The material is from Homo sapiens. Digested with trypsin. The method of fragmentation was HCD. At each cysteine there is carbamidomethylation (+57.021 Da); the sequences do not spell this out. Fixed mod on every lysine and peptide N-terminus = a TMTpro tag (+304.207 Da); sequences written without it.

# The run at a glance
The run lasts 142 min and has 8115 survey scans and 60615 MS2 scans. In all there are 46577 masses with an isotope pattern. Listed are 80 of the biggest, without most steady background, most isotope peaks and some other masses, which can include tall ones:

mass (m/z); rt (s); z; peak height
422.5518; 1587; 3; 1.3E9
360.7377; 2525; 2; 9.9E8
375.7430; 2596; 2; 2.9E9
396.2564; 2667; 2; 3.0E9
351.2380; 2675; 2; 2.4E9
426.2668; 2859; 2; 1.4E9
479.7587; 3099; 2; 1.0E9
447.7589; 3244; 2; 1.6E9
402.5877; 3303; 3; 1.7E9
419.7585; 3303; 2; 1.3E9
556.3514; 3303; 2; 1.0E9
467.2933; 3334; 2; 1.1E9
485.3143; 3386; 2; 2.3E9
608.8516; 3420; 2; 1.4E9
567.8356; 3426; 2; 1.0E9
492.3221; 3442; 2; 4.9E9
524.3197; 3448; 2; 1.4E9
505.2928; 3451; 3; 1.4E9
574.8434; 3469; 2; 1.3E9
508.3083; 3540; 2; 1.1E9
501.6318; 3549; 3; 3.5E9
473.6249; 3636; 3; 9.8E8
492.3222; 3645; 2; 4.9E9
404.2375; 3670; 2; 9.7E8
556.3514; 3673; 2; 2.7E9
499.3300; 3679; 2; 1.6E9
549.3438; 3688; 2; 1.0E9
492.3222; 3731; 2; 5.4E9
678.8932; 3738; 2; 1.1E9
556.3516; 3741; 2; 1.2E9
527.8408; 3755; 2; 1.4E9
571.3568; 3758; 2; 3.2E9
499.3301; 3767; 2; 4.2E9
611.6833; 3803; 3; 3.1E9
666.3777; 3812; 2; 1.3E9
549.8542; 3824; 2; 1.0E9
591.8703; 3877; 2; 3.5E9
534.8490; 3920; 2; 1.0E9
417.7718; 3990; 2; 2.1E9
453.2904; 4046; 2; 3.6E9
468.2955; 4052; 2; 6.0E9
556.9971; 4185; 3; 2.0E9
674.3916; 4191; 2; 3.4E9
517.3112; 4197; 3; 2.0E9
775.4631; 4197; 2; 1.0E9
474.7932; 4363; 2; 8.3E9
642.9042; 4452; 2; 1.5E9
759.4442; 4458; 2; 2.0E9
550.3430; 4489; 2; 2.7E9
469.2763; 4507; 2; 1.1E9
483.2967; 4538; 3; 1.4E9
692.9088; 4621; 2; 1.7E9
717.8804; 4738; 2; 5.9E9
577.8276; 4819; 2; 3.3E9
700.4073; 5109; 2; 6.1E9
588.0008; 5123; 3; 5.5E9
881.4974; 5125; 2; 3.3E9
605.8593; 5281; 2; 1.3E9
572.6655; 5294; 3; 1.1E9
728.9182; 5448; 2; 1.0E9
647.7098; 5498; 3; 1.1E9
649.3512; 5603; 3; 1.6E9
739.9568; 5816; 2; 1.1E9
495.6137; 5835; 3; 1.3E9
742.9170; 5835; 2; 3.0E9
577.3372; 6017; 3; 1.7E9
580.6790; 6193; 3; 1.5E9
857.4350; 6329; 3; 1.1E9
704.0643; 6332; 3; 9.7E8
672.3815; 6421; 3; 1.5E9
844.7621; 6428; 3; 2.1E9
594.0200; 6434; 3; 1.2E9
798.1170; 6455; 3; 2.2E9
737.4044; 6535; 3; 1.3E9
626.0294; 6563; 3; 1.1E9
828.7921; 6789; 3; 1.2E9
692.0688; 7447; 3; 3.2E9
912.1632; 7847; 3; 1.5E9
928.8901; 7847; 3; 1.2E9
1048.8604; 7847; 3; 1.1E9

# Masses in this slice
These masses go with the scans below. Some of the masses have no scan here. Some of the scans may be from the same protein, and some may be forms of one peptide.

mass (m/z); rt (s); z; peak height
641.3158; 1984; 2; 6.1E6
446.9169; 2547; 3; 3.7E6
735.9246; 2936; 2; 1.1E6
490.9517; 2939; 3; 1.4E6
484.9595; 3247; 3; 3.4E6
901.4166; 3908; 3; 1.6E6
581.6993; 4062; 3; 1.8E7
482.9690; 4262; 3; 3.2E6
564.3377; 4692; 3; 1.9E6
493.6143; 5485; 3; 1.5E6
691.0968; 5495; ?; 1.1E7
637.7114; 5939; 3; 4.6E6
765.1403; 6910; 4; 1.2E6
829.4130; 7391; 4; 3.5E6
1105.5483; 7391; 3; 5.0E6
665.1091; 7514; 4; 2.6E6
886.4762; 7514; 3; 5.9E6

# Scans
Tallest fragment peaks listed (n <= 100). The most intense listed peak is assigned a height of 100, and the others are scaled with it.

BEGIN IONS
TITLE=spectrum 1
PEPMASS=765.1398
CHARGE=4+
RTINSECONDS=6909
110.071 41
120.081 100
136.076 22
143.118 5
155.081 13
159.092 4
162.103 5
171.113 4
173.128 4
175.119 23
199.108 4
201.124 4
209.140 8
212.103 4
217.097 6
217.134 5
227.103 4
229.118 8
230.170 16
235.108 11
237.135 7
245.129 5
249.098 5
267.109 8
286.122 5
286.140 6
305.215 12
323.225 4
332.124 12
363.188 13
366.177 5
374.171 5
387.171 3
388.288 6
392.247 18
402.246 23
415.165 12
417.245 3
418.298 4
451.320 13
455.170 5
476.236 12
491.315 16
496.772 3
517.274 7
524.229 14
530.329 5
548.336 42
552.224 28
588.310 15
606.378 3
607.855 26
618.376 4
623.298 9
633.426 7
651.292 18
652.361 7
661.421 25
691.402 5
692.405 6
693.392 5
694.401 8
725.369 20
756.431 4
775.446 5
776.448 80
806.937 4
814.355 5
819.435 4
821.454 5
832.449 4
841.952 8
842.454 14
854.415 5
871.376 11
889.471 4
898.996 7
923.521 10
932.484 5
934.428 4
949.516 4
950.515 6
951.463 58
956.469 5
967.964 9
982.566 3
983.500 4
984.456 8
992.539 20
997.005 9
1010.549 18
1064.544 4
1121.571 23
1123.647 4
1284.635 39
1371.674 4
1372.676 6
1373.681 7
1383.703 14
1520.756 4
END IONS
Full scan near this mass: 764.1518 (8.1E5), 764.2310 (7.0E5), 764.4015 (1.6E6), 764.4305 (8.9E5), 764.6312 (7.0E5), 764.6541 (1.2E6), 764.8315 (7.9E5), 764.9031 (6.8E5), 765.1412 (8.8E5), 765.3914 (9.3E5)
Fragment annotation: 175.12 [y1]; 402.25 [y3]; 517.27 [y4]; 588.31 [y5]; 725.37 [y6]; 363.19 [y6(2+)]; 854.42 [y7]; 951.46 [y8]; 476.24 [y8(2+)]; 1064.54 [y9]; 1121.57 [y10]; 1284.64 [y11]; 1383.70 [y12]; 1520.76 [y13]; 967.96 [y17(2+)]; 392.25 [b1]; 491.32 [b2]; 548.34 [b3]; 661.42 [b4]; 776.45 [b5]; 923.52 [b6]; 1010.55 [b7]; 530.33 [b3-H2O]; 992.54 [b7-H2O]; 633.43 [a4]; 143.12 [GL-CO internal]; 155.08 [PG internal]; 171.11 [GL internal]; 173.13 [SL-CO internal]; 199.11 [PE-CO internal]; 201.12 [SL internal]; 209.14 [HV-CO internal]; 217.10 [FS-H2O internal]; 227.10 [PE internal]; 229.12 [LD internal]; 235.11 [FS internal]; 237.14 [HV internal]; 249.10 [EH-H2O internal]; 267.11 [EH internal]; 286.12 [PGM internal]; 286.14 [GLD internal]; 366.18 [EHV internal]; 415.17 [PGME internal]; 455.17 [GMEH internal]; 552.22 [PGMEH internal]; 651.29 [PGMEHV internal]; 110.07 [imm H]; 120.08 [imm F]; 136.08 [imm Y]; 305.22 [whole tag]
Putative peptide: SVGLDFSLPGMEHVYGIPEHADNLR
Est. probability: 99%
Could also be: n/a

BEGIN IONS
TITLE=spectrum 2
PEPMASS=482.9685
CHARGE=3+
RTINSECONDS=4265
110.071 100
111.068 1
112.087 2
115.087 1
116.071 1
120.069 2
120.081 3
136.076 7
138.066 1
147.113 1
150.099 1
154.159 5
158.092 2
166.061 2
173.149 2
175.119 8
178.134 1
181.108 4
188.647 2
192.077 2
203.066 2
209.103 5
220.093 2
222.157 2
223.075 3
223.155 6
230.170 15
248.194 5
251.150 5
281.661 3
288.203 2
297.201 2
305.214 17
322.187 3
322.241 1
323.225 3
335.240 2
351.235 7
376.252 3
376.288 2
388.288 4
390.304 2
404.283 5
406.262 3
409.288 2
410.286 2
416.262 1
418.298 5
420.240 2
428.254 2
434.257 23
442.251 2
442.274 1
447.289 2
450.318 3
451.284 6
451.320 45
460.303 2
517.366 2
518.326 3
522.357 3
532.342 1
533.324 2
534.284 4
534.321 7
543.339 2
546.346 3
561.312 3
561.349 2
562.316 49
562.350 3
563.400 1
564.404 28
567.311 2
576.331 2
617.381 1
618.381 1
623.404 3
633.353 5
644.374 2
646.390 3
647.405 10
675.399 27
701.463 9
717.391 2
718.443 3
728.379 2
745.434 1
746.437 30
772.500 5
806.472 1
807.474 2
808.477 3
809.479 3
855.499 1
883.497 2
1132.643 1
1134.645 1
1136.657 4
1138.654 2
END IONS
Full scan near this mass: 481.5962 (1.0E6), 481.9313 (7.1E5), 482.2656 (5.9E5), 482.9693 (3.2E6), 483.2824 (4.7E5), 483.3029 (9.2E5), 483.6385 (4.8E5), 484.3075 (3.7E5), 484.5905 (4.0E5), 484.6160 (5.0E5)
Fragment annotation: 451.32 [y1]; 564.40 [y2]; 701.46 [y3]; 351.24 [y3(2+)]; 772.50 [y4]; 434.26 [b1]; 562.32 [b2]; 675.40 [b3]; 746.44 [b4]; 883.50 [b5]; 442.25 [b5(2+)]; 406.26 [a1]; 534.32 [a2]; 647.41 [a3]; 718.44 [a4]; 855.50 [a5]; 181.11 [AH-CO internal]; 209.10 [AH internal]; 223.16 [HL-CO internal]; 251.15 [HL internal]; 322.19 [IAH internal]; 110.07 [imm H]; 305.21 [whole tag]
Putative peptide: EQIAHLK
Est. probability: 99%
Could also be: n/a

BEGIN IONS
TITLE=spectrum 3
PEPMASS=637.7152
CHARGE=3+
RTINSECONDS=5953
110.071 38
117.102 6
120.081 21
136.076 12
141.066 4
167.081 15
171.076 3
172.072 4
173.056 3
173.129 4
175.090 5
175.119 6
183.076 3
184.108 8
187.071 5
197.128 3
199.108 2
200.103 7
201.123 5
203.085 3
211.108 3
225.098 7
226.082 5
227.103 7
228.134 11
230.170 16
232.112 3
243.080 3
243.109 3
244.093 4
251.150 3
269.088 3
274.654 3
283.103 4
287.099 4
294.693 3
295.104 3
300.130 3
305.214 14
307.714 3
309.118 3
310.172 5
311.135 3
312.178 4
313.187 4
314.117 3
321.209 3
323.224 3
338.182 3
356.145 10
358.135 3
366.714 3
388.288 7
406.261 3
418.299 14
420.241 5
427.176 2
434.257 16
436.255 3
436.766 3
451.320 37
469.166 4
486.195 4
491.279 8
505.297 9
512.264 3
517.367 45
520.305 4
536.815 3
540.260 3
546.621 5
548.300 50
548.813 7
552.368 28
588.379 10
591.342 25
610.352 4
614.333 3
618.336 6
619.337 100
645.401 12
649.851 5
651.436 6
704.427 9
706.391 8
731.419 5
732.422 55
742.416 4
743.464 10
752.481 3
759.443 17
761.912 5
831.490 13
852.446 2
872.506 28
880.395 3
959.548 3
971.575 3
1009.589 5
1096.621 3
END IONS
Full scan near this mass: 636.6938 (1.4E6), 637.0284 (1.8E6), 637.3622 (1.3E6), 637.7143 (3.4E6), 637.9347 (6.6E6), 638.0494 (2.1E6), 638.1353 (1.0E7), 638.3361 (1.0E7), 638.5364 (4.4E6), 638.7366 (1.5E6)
Fragment annotation: 451.32 [y1]; 552.37 [y2]; 651.44 [y3]; 752.48 [y4]; 418.30 [b1]; 517.37 [b2]; 743.46 [b4]; 872.51 [b5]; 971.58 [b6]; 305.21 [whole tag]
Putative peptide: LVPEEVTSTVTK
Est. probability: 99%
Could also be: n/a
Probably co-isolated: ENALVQMADGNQAQLAMSHLNGHK (5+), giving 548.30 [b2]; 588.38 [y2]; 619.34 [b3]; 645.40 [y3]; 732.42 [b4]; 759.44 [y4]; 831.49 [b5]; 959.55 [b6]; 1009.59 [y6]; 1096.62 [y7]

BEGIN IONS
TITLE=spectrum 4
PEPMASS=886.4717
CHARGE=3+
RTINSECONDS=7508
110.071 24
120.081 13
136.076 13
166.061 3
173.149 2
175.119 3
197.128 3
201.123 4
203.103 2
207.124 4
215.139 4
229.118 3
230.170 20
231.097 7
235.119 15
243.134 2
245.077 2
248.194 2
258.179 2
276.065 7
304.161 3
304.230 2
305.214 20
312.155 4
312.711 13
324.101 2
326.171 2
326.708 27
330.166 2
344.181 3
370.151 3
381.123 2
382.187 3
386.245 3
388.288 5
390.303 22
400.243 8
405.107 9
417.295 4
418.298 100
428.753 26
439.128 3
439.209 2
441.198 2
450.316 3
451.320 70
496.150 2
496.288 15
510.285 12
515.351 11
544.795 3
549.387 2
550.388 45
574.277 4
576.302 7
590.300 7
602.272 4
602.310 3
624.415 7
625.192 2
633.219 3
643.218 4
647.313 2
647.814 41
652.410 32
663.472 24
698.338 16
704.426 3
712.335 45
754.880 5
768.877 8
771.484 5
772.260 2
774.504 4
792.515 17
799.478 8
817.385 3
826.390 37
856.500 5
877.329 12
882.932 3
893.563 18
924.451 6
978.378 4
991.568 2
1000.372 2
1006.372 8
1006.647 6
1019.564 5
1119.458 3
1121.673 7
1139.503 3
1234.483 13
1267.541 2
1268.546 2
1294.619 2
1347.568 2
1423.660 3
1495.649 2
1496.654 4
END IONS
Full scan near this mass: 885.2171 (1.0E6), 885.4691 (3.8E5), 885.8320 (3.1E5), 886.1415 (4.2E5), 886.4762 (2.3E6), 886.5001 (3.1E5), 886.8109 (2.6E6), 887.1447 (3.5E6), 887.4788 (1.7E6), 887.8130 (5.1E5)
Fragment annotation: 451.32 [y1]; 550.39 [y2]; 663.47 [y3]; 792.52 [y4]; 893.56 [y5]; 1006.65 [y6]; 1121.67 [y7]; 418.30 [b1]; 515.35 [b2]; 652.41 [b3]; 326.71 [b3(2+)]; 799.48 [b4]; 400.24 [b4(2+)]; 856.50 [b5]; 428.75 [b5(2+)]; 1019.56 [b6]; 510.29 [b6(2+)]; 590.30 [b7(2+)]; 1294.62 [b8]; 647.81 [b8(2+)]; 1423.66 [b9]; 712.34 [b9(2+)]; 768.88 [b10(2+)]; 826.39 [b11(2+)]; 882.93 [b12(2+)]; 774.50 [y4-H2O]; 817.39 [b11-H2O(2+)]; 924.45 [b13-H2O(2+)]; 390.30 [a1]; 624.42 [a3]; 771.48 [a4]; 991.57 [a6]; 197.13 [LT-H2O internal]; 201.12 [ID-CO internal]; 203.10 [TE-CO internal]; 207.12 [PH-CO internal]; 215.14 [LT internal]; 229.12 [ID internal]; 231.10 [TE internal]; 235.12 [PH internal]; 243.13 [EI internal]; 245.08 [DE internal]; 276.07 [CD internal]; 312.16 [DLT-H2O internal]; 324.10 [YC internal]; 326.17 [LTE-H2O internal]; 330.17 [DLT internal]; 344.18 [LTE internal]; 381.12 [GYC internal]; 382.19 [PHF internal]; 405.11 [CDE internal]; 439.13 [YCD internal]; 439.21 [PHFG internal]; 496.15 [GYCD internal]; 602.27 [PHFGY internal]; 110.07 [imm H]; 120.08 [imm F]; 136.08 [imm Y]; 305.21 [whole tag]
Putative peptide: IPHFGYCDEIDLTELVK
Est. probability: 90%
Could also be: n/a

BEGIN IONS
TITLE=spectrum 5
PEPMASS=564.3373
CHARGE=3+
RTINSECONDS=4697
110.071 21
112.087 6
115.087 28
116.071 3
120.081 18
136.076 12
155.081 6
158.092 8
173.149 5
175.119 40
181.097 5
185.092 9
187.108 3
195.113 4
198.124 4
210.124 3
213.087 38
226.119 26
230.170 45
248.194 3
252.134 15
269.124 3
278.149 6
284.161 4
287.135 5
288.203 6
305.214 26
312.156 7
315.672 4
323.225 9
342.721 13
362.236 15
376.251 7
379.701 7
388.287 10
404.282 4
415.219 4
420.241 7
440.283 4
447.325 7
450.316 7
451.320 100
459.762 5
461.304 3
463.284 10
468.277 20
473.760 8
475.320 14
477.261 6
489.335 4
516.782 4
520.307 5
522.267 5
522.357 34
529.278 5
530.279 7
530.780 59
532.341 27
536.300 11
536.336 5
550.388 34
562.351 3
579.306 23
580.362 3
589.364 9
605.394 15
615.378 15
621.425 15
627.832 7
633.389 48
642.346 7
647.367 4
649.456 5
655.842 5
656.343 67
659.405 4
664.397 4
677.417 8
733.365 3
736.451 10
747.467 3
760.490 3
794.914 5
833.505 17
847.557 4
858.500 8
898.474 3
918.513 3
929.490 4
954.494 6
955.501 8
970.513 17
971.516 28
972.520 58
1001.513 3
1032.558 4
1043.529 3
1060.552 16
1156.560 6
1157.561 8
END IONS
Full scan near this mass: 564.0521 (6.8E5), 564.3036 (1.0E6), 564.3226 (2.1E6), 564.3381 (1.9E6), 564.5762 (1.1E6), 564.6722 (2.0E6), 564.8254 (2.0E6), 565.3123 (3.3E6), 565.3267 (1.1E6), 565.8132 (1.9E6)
Fragment annotation: 451.32 [y1]; 522.36 [y2]; 621.43 [y3]; 736.45 [y4]; 833.51 [y5]; 362.24 [b1]; 475.32 [b2]; 532.34 [b3]; 633.39 [b4]; 858.50 [b6]; 615.38 [b4-H2O]; 447.33 [a2]; 605.39 [a4]; 312.16 [PDV internal]; 305.21 [whole tag]
Putative peptide: GIGTPQPDVAK
Est. probability: 99%
Could also be: n/a

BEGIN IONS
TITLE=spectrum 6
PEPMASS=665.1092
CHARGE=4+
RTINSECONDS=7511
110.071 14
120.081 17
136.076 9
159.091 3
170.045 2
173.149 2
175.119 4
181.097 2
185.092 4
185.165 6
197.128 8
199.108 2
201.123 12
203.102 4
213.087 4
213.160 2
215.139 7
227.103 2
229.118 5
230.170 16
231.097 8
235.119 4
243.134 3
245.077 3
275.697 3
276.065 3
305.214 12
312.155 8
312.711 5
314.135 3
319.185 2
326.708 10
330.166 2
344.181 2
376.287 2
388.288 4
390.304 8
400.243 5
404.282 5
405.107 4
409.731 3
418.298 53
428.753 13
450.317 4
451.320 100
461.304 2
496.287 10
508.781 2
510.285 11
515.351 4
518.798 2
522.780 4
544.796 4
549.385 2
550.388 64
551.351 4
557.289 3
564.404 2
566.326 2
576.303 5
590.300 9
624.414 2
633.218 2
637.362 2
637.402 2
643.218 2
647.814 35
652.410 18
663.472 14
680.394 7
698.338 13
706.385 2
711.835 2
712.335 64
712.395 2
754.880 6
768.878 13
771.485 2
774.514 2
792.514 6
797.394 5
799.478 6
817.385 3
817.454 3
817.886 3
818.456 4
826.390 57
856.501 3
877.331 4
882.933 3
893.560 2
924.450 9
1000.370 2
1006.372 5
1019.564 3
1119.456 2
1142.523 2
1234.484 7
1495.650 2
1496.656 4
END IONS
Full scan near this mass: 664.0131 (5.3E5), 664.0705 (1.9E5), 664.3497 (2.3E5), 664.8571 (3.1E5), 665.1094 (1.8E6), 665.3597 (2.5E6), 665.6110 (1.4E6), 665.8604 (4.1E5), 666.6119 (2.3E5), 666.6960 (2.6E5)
Same neutral mass as scan 4, in a different charge state and at about the same time. Recurring here: that scan's b10(2+), b11(2+), b12(2+), y1, y2, y3, y4 and y5.
Fragment annotation: 451.32 [y1]; 550.39 [y2]; 275.70 [y2(2+)]; 663.47 [y3]; 792.51 [y4]; 893.56 [y5]; 418.30 [b1]; 515.35 [b2]; 652.41 [b3]; 326.71 [b3(2+)]; 799.48 [b4]; 400.24 [b4(2+)]; 856.50 [b5]; 428.75 [b5(2+)]; 1019.56 [b6]; 510.29 [b6(2+)]; 590.30 [b7(2+)]; 647.81 [b8(2+)]; 712.34 [b9(2+)]; 768.88 [b10(2+)]; 826.39 [b11(2+)]; 882.93 [b12(2+)]; 817.39 [b11-H2O(2+)]; 924.45 [b13-H2O(2+)]; 390.30 [a1]; 624.41 [a3]; 771.49 [a4]; 185.17 [LV-CO internal]; 197.13 [LT-H2O internal]; 201.12 [ID-CO internal]; 203.10 [TE-CO internal]; 213.09 [TE-H2O internal]; 213.16 [LV internal]; 215.14 [LT internal]; 229.12 [ID internal]; 231.10 [TE internal]; 235.12 [PH internal]; 243.13 [EI internal]; 245.08 [DE internal]; 276.07 [CD internal]; 312.16 [DLT-H2O internal]; 330.17 [DLT internal]; 344.18 [LTE internal]; 405.11 [CDE internal]; 110.07 [imm H]; 120.08 [imm F]; 136.08 [imm Y]; 305.21 [whole tag]; 817.89 [b11-H2O(2+) M+1]
Putative peptide: IPHFGYCDEIDLTELVK
Est. probability: 99%
Could also be: n/a

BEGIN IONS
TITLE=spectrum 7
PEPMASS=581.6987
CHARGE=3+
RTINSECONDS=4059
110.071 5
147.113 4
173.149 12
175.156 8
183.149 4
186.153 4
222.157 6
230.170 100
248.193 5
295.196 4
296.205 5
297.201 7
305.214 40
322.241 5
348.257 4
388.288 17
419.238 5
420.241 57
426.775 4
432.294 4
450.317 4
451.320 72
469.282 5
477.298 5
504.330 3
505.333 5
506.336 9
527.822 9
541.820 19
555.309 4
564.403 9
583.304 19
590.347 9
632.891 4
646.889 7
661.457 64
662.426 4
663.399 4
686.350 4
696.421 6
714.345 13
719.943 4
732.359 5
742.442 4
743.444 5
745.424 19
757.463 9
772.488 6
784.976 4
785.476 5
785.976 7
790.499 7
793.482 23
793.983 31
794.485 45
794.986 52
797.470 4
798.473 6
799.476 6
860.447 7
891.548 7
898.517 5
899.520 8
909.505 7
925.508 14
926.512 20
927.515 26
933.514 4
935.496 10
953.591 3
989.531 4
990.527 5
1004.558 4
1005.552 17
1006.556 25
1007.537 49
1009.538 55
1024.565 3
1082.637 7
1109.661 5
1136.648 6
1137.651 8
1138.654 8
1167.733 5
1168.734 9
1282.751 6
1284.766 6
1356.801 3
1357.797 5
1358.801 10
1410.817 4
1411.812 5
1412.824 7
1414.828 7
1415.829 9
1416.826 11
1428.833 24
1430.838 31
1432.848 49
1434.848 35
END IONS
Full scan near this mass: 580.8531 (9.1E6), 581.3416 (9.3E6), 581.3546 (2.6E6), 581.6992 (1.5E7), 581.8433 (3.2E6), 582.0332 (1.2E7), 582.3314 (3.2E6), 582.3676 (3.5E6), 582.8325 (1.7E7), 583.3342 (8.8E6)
Fragment annotation: 451.32 [y1]; 564.40 [y2]; 661.46 [y3]; 790.50 [y4]; 891.55 [y5]; 662.43 [y6(2+)]; 420.24 [b1]; 426.78 [b2(2+)]; 953.59 [b3]; 477.30 [b3(2+)]; 1082.64 [b4]; 541.82 [b4(2+)]; 590.35 [b5(2+)]; 646.89 [b6(2+)]; 772.49 [y4-H2O]; 663.40 [KTE internal]; 305.21 [whole tag]
Putative peptide: DKTEPIK
Est. probability: 99%
Could also be: n/a

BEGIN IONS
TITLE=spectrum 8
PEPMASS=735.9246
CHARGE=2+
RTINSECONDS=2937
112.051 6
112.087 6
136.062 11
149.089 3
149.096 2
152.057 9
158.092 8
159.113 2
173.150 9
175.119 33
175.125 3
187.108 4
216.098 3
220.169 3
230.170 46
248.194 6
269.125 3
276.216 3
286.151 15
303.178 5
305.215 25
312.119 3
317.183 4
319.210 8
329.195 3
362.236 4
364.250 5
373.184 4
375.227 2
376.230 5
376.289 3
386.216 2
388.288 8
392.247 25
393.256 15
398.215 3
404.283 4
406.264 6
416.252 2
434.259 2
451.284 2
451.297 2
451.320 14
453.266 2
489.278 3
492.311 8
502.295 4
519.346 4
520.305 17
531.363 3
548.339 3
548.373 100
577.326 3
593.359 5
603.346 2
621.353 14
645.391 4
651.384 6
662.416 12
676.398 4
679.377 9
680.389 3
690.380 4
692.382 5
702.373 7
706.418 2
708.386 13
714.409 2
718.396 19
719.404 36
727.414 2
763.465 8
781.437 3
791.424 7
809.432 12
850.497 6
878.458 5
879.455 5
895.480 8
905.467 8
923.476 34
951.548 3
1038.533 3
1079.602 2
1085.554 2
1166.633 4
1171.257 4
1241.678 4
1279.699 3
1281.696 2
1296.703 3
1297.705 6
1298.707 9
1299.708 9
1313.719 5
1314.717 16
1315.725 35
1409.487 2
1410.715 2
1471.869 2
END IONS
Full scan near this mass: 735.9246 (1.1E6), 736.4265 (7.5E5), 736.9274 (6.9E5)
Fragment annotation: 451.32 [y1]; 548.37 [y2]; 662.42 [y3]; 763.47 [y4]; 850.50 [y5]; 951.55 [y6]; 1079.60 [y7]; 392.25 [b1]; 520.31 [b2]; 621.35 [b3]; 708.39 [b4]; 809.43 [b5]; 923.48 [b6]; 645.39 [y3-NH3]; 502.30 [b2-H2O]; 603.35 [b3-H2O]; 690.38 [b4-H2O]; 791.42 [b5-H2O]; 905.47 [b6-H2O]; 364.25 [a1]; 492.31 [a2]; 593.36 [a3]; 680.39 [a4]; 781.44 [a5]; 895.48 [a6]; 727.41 [parent-NH3(2+)]; 305.22 [whole tag]
Putative peptide: SQTSTNPK
Est. probability: 99%
Could also be: n/a

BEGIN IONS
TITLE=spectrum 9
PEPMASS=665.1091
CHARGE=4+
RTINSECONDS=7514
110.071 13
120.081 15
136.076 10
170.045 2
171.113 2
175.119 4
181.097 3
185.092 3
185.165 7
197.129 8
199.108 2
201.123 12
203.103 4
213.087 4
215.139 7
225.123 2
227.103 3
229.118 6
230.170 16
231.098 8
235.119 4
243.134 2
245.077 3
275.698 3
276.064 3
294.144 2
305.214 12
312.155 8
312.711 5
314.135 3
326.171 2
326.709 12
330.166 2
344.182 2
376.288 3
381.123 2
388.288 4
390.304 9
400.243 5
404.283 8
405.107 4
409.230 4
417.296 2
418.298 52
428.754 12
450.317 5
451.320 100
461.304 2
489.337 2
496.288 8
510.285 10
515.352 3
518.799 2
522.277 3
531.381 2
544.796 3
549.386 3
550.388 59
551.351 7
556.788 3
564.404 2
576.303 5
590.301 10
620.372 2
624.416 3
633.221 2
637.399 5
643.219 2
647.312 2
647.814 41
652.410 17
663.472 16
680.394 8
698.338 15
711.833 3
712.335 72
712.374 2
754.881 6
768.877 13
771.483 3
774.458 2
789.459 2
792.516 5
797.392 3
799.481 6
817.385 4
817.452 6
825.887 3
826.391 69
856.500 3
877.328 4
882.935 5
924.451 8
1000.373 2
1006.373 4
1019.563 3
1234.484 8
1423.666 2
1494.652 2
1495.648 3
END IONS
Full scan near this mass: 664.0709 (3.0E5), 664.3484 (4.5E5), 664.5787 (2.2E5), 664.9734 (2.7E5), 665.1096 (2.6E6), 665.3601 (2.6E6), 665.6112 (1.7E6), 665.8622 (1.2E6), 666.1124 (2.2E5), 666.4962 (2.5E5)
Same precursor as scan 6 and at about the same time. The peaks in common include that scan's b10(2+), b11(2+), b12(2+), y1, y2, y2(2+), y3 and y4.
Fragment annotation: 451.32 [y1]; 550.39 [y2]; 275.70 [y2(2+)]; 663.47 [y3]; 792.52 [y4]; 418.30 [b1]; 515.35 [b2]; 652.41 [b3]; 326.71 [b3(2+)]; 799.48 [b4]; 400.24 [b4(2+)]; 856.50 [b5]; 428.75 [b5(2+)]; 1019.56 [b6]; 510.29 [b6(2+)]; 590.30 [b7(2+)]; 647.81 [b8(2+)]; 1423.67 [b9]; 712.34 [b9(2+)]; 768.88 [b10(2+)]; 826.39 [b11(2+)]; 882.94 [b12(2+)]; 817.39 [b11-H2O(2+)]; 924.45 [b13-H2O(2+)]; 390.30 [a1]; 624.42 [a3]; 771.48 [a4]; 197.13 [LT-H2O internal]; 201.12 [ID-CO internal]; 203.10 [TE-CO internal]; 213.09 [TE-H2O internal]; 215.14 [LT internal]; 225.12 [EI-H2O internal]; 229.12 [ID internal]; 231.10 [TE internal]; 235.12 [PH internal]; 243.13 [EI internal]; 245.08 [DE internal]; 276.06 [CD internal]; 312.16 [DLT-H2O internal]; 326.17 [LTE-H2O internal]; 330.17 [DLT internal]; 344.18 [LTE internal]; 381.12 [GYC internal]; 405.11 [CDE internal]; 110.07 [imm H]; 120.08 [imm F]; 136.08 [imm Y]; 305.21 [whole tag]
Putative peptide: IPHFGYCDEIDLTELVK
Est. probability: 99%
Could also be: n/a

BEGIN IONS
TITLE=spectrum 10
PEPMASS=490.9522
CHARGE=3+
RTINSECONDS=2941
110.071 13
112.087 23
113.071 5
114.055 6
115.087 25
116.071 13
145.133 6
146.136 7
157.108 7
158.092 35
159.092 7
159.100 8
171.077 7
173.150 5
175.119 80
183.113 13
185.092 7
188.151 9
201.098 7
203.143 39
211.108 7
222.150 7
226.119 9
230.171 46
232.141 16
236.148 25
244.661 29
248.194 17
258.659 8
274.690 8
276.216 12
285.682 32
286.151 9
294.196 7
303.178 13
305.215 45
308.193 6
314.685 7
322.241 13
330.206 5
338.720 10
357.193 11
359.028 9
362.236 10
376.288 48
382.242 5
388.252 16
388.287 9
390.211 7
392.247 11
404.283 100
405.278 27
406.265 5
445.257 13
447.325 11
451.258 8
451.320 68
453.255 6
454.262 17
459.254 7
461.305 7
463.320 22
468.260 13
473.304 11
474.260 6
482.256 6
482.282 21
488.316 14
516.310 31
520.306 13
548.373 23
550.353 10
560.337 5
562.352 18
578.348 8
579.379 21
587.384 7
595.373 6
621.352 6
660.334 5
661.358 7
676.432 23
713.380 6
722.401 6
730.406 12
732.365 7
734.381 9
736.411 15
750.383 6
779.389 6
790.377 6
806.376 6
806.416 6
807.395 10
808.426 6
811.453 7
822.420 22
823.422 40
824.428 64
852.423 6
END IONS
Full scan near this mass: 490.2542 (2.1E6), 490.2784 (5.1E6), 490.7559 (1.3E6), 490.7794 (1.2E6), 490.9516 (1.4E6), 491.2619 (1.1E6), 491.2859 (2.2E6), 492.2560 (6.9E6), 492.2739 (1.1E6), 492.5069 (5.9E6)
The same neutral mass as scan 8, at another charge and at about the same time. Recurring here: scan 8's b1, b2, b3, y1 and y2.
Fragment annotation: 451.32 [y1]; 548.37 [y2]; 274.69 [y2(2+)]; 392.25 [b1]; 520.31 [b2]; 621.35 [b3]; 305.22 [whole tag]
Putative peptide: SQTSTNPK
Est. probability: 90%
Could also be: n/a

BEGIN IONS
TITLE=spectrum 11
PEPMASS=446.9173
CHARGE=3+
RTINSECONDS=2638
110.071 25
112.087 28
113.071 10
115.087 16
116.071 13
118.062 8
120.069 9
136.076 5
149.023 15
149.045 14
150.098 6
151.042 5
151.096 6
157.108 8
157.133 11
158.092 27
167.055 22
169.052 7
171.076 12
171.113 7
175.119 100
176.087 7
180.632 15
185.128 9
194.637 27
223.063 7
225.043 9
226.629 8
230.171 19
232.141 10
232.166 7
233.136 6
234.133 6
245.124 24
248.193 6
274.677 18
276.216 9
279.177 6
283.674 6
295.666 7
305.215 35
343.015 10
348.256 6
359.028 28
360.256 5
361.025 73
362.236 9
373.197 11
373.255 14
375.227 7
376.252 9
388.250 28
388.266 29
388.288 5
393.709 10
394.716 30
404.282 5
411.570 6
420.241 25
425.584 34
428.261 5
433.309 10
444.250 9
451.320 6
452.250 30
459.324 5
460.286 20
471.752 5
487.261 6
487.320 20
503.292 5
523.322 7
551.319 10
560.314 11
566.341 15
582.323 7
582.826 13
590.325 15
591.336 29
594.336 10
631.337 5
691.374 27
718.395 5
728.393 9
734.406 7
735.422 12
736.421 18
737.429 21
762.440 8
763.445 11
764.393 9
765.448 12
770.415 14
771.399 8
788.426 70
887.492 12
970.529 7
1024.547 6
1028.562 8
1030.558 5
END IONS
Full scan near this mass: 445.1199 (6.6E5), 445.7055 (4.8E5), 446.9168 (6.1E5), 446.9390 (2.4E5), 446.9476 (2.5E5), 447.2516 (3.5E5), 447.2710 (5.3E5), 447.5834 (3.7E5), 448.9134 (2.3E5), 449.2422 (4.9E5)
Fragment annotation: none made
Putative peptide: unidentified

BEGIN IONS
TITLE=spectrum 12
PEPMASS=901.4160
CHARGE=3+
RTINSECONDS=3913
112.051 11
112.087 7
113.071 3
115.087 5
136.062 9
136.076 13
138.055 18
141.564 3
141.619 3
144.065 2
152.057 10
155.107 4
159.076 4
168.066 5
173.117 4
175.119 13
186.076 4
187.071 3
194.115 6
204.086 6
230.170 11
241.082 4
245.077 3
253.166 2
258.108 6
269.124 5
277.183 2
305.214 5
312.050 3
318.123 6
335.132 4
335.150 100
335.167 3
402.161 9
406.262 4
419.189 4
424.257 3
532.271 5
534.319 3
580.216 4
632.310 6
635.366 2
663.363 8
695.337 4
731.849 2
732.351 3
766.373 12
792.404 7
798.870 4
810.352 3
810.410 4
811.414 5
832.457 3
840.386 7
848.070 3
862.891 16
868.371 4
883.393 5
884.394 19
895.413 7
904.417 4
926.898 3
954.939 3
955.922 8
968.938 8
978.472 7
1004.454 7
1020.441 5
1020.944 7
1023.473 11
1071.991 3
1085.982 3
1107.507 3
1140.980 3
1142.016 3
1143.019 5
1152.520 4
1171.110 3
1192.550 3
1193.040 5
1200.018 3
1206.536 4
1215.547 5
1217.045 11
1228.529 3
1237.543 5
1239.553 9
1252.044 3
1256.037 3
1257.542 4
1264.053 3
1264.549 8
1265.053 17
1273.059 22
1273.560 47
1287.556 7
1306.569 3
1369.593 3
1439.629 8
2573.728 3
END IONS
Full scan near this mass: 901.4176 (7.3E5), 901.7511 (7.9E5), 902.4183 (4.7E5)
Fragment annotation: 419.19 [y3]; 532.27 [y4]; 695.34 [y5]; 766.37 [y6]; 895.41 [y7]; 1023.47 [y8]; 1152.52 [y9]; 1239.55 [y10]; 1439.63 [y12]; 862.89 [y14(2+)]; 955.92 [y16(2+)]; 1020.44 [y17(2+)]; 406.26 [b1]; 534.32 [b2]; 663.36 [b3]; 792.40 [b4]; 978.47 [b6]; 1107.51 [b7]; 632.31 [b8(2+)]; 732.35 [b10(2+)]; 840.39 [b12(2+)]; 904.42 [b13(2+)]; 968.94 [b14(2+)]; 1004.45 [b15(2+)]; 1085.98 [b16(2+)]; 245.08 [y2-H2O]; 402.16 [y3-NH3]; 635.37 [a3]; 112.09 [imm R-NH3]; 136.08 [imm Y]; 305.21 [whole tag]; 1020.94 [y17(2+) M+1]
Putative peptide: TQEEGEERAESEQEAYLRED
Est. probability: 99%
Could also be: n/a

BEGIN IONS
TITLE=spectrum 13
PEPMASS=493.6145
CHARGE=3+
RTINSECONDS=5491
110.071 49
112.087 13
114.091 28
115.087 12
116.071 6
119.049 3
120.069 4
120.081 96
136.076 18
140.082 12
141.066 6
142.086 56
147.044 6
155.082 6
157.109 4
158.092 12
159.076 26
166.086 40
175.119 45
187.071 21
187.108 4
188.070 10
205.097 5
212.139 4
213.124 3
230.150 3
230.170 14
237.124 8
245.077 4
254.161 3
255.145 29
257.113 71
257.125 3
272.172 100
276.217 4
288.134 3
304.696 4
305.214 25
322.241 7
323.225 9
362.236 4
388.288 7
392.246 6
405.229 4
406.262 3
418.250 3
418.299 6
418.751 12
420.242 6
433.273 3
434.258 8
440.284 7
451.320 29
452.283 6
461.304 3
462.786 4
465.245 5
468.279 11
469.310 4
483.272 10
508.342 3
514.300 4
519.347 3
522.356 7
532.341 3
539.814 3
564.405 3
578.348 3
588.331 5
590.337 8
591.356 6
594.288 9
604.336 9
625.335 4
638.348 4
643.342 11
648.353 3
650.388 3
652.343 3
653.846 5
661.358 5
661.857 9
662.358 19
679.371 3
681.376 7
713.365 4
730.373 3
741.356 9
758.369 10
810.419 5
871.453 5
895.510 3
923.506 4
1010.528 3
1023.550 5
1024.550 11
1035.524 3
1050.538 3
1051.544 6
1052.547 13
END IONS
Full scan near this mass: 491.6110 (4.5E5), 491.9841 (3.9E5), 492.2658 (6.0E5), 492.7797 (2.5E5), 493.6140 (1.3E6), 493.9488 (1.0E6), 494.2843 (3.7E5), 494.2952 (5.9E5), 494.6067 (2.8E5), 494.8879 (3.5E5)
Fragment annotation: 175.12 [y1]; 272.17 [y2]; 514.30 [y4]; 643.34 [y5]; 758.37 [y6]; 871.45 [y7]; 452.28 [b1]; 304.70 [b2(2+)]; 418.75 [b4(2+)]; 483.27 [b5(2+)]; 539.81 [b6(2+)]; 604.34 [b7(2+)]; 157.11 [y1-H2O]; 158.09 [y1-NH3]; 254.16 [y2-H2O]; 255.15 [y2-NH3]; 625.34 [y5-H2O]; 1010.53 [y8-NH3]; 591.36 [b2-NH3]; 112.09 [imm R-NH3]; 120.08 [imm F]; 305.21 [whole tag]
Putative peptide: FRIDELEPR
Est. probability: 99%
Could also be: n/a

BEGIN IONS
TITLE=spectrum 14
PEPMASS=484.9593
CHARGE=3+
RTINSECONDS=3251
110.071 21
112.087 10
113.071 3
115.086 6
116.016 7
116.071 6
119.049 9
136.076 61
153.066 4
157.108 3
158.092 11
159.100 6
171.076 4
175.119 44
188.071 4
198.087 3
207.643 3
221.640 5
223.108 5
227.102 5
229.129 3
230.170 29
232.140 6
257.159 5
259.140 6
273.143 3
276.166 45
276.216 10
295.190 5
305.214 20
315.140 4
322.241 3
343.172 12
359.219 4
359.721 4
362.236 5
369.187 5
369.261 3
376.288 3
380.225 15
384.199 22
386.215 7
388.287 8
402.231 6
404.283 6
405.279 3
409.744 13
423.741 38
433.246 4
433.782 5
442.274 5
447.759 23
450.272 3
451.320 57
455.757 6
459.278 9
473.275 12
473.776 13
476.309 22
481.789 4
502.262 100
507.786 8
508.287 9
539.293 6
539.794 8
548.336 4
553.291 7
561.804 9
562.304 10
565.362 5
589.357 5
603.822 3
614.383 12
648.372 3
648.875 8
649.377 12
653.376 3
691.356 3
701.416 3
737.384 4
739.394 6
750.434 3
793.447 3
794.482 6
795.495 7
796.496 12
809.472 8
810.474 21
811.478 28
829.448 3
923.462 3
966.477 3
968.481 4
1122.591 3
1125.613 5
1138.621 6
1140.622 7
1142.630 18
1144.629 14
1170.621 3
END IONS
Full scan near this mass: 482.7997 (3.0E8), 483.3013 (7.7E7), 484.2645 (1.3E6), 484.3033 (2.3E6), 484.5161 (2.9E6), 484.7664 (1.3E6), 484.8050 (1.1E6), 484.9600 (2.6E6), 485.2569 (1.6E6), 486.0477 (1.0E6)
Fragment annotation: 175.12 [y1]; 276.17 [y2]; 502.26 [y4]; 404.28 [b1]; 476.31 [b3(2+)]; 589.36 [b5(2+)]; 157.11 [y1-H2O]; 158.09 [y1-NH3]; 259.14 [y2-NH3]; 376.29 [a1]; 112.09 [imm R-NH3]; 305.21 [whole tag]
Putative peptide: VKDPETR
Est. probability: 40%
Could also be: n/a

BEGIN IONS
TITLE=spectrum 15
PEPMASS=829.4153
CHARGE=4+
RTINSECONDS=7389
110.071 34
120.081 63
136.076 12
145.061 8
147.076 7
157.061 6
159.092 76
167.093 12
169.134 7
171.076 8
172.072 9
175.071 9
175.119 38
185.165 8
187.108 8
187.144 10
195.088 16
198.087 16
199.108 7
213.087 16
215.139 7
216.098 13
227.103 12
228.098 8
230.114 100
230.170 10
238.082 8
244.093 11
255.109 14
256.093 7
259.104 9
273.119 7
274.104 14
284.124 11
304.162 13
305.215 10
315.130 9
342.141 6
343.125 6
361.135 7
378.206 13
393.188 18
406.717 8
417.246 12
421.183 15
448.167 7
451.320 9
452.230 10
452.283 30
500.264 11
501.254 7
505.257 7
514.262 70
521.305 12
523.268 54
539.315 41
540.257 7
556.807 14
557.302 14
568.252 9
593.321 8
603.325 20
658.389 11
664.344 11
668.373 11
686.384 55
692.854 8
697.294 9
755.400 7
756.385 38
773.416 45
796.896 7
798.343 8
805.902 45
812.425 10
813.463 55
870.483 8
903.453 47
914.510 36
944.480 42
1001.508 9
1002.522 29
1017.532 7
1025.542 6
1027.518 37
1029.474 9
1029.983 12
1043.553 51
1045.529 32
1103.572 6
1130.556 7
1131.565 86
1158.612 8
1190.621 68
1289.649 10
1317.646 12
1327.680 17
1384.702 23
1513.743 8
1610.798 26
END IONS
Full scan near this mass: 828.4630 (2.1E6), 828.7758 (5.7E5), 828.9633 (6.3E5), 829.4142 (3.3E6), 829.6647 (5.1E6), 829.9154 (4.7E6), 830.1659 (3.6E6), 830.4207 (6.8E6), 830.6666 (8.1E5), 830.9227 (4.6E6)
Fragment annotation: 175.12 [y1]; 304.16 [y2]; 417.25 [y3]; 603.33 [y4]; 813.46 [y6]; 914.51 [y7]; 1043.55 [y8]; 1190.62 [y9]; 1327.68 [y10]; 664.34 [y10(2+)]; 1384.70 [y11]; 692.85 [y11(2+)]; 1513.74 [y12]; 505.26 [y12(3+)]; 1610.80 [y13]; 805.90 [y13(2+)]; 1029.47 [y18(2+)]; 452.28 [b1]; 539.32 [b2]; 686.38 [b3]; 773.42 [b4]; 944.48 [b6]; 1045.53 [b7]; 1158.61 [b8]; 1025.54 [y8-H2O]; 796.90 [y13-H2O(2+)]; 521.31 [b2-H2O]; 668.37 [b3-H2O]; 755.40 [b4-H2O]; 812.43 [b5-H2O]; 1027.52 [b7-H2O]; 658.39 [a3]; 1017.53 [a7]; 145.06 [SG internal]; 147.08 [SS-CO internal]; 157.06 [SS-H2O internal]; 167.09 [GH-CO internal]; 172.07 [GN internal]; 175.07 [SS internal]; 187.11 [VS internal]; 187.14 [TL-CO internal]; 195.09 [GH internal]; 198.09 [NT-H2O internal]; 199.11 [TP internal]; 213.09 [DP internal]; 215.14 [TL internal]; 216.10 [NT internal]; 227.10 [PE internal]; 255.11 [GNT-H2O internal]; 256.09 [SAD-H2O internal]; 259.10 [SGN internal]; 273.12 [GNT internal]; 274.10 [SAD internal]; 284.12 [ADP internal]; 361.14 [SSAD internal]; 421.18 [PEGH internal]; 568.25 [PEGHF internal]; 697.29 [PEGHFE internal]; 110.07 [imm H]; 120.08 [imm F]; 159.09 [imm W]; 305.22 [whole tag]; 1029.98 [y18(2+) M+1]
Putative peptide: FSFSGNTLVSSSADPEGHFETPIWIER
Est. probability: 99%
Could also be: n/a

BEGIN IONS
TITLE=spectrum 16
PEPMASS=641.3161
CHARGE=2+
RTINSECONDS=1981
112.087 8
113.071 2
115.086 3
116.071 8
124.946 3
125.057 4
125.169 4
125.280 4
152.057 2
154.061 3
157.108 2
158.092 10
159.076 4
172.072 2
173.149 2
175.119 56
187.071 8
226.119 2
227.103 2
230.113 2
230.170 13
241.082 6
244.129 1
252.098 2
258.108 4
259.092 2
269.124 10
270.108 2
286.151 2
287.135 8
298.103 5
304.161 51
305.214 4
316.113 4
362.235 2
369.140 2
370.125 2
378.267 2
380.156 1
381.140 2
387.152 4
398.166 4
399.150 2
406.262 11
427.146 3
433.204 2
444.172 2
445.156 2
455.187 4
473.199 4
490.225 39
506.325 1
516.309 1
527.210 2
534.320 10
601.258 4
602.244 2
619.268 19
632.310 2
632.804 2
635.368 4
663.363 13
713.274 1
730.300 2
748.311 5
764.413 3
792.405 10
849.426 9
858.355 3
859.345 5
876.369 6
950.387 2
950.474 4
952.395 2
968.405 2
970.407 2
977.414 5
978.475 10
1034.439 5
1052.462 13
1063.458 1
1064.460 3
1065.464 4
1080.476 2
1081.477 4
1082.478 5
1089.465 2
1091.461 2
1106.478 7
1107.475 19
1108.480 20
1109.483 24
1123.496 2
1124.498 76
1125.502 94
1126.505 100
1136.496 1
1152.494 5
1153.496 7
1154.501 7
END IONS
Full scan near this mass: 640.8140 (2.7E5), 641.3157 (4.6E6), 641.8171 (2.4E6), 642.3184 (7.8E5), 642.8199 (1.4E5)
Relative to scan 12, the neutral mass is about 1420.61 Da lighter. Shared peaks include scan 12's b1, b2, b3, b4 and b6.
Fragment annotation: 175.12 [y1]; 304.16 [y2]; 433.20 [y3]; 490.23 [y4]; 619.27 [y5]; 748.31 [y6]; 876.37 [y7]; 406.26 [b1]; 534.32 [b2]; 663.36 [b3]; 792.41 [b4]; 849.43 [b5]; 978.48 [b6]; 157.11 [y1-H2O]; 158.09 [y1-NH3]; 286.15 [y2-H2O]; 287.14 [y2-NH3]; 473.20 [y4-NH3]; 601.26 [y5-H2O]; 602.24 [y5-NH3]; 730.30 [y6-H2O]; 858.36 [y7-H2O]; 859.35 [y7-NH3]; 516.31 [b2-H2O]; 378.27 [a1]; 506.33 [a2]; 635.37 [a3]; 764.41 [a4]; 950.47 [a6]; 632.31 [parent-H2O(2+)]; 632.80 [parent-NH3(2+)]; 298.10 [EEG-H2O internal]; 316.11 [EEG internal]; 369.14 [QEE-H2O internal]; 387.15 [QEE internal]; 444.17 [QEEG internal]; 445.16 [EEGE internal]; 112.09 [imm R-NH3]; 305.21 [whole tag]
Putative peptide: TQEEGEER
Est. probability: 99%
Could also be: n/a

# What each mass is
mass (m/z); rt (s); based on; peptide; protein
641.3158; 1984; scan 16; TQEEGEER; DIABLO
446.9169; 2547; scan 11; unknown; -
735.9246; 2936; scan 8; SQTSTNPK; RPRD2
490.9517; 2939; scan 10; SQTSTNPK; RPRD2
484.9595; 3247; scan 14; VKDPETR (only a guess); CENPC, if the peptide is right
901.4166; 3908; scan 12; TQEEGEERAESEQEAYLRED; DIABLO
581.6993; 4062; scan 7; DKTEPIK; DBT
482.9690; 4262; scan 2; EQIAHLK; ZHX2
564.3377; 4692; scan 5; GIGTPQPDVAK; ZHX2
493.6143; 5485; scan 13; FRIDELEPR; GANAB
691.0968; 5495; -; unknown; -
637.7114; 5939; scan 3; LVPEEVTSTVTK; CENPC
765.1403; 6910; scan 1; SVGLDFSLPGMEHVYGIPEHADNLR; GANAB
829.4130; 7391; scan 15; FSFSGNTLVSSSADPEGHFETPIWIER; GANAB
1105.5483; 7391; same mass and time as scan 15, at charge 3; FSFSGNTLVSSSADPEGHFETPIWIER; GANAB
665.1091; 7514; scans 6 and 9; IPHFGYCDEIDLTELVK; DBT
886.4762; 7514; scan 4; IPHFGYCDEIDLTELVK; DBT

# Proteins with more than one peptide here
- Scans 1, 13 and 15: 3 peptides of Neutral alpha-glucosidase AB (GANAB, Q14697). These scans cover residues 101-109, 243-267 and 865-891 of its 944 residues.
- Scans 2 and 5: 2 peptides of Zinc fingers and homeoboxes protein 2 (ZHX2, Q9Y6X8). These scans cover residues 34-44 and 449-455 of its 837 residues.
- Scans 4, 6, 7 and 9: 2 peptides of Lipoamide acyltransferase component of branched-chain alpha-keto acid dehydrogenase complex, mitochondrial (DBT, P11182). These scans cover residues 251-257 and 273-289 of its 482 residues.
- Scans 12 and 16: 2 peptides of Diablo IAP-binding mitochondrial protein (DIABLO, Q9NR28). These scans cover residues 220-239 of its 239 residues.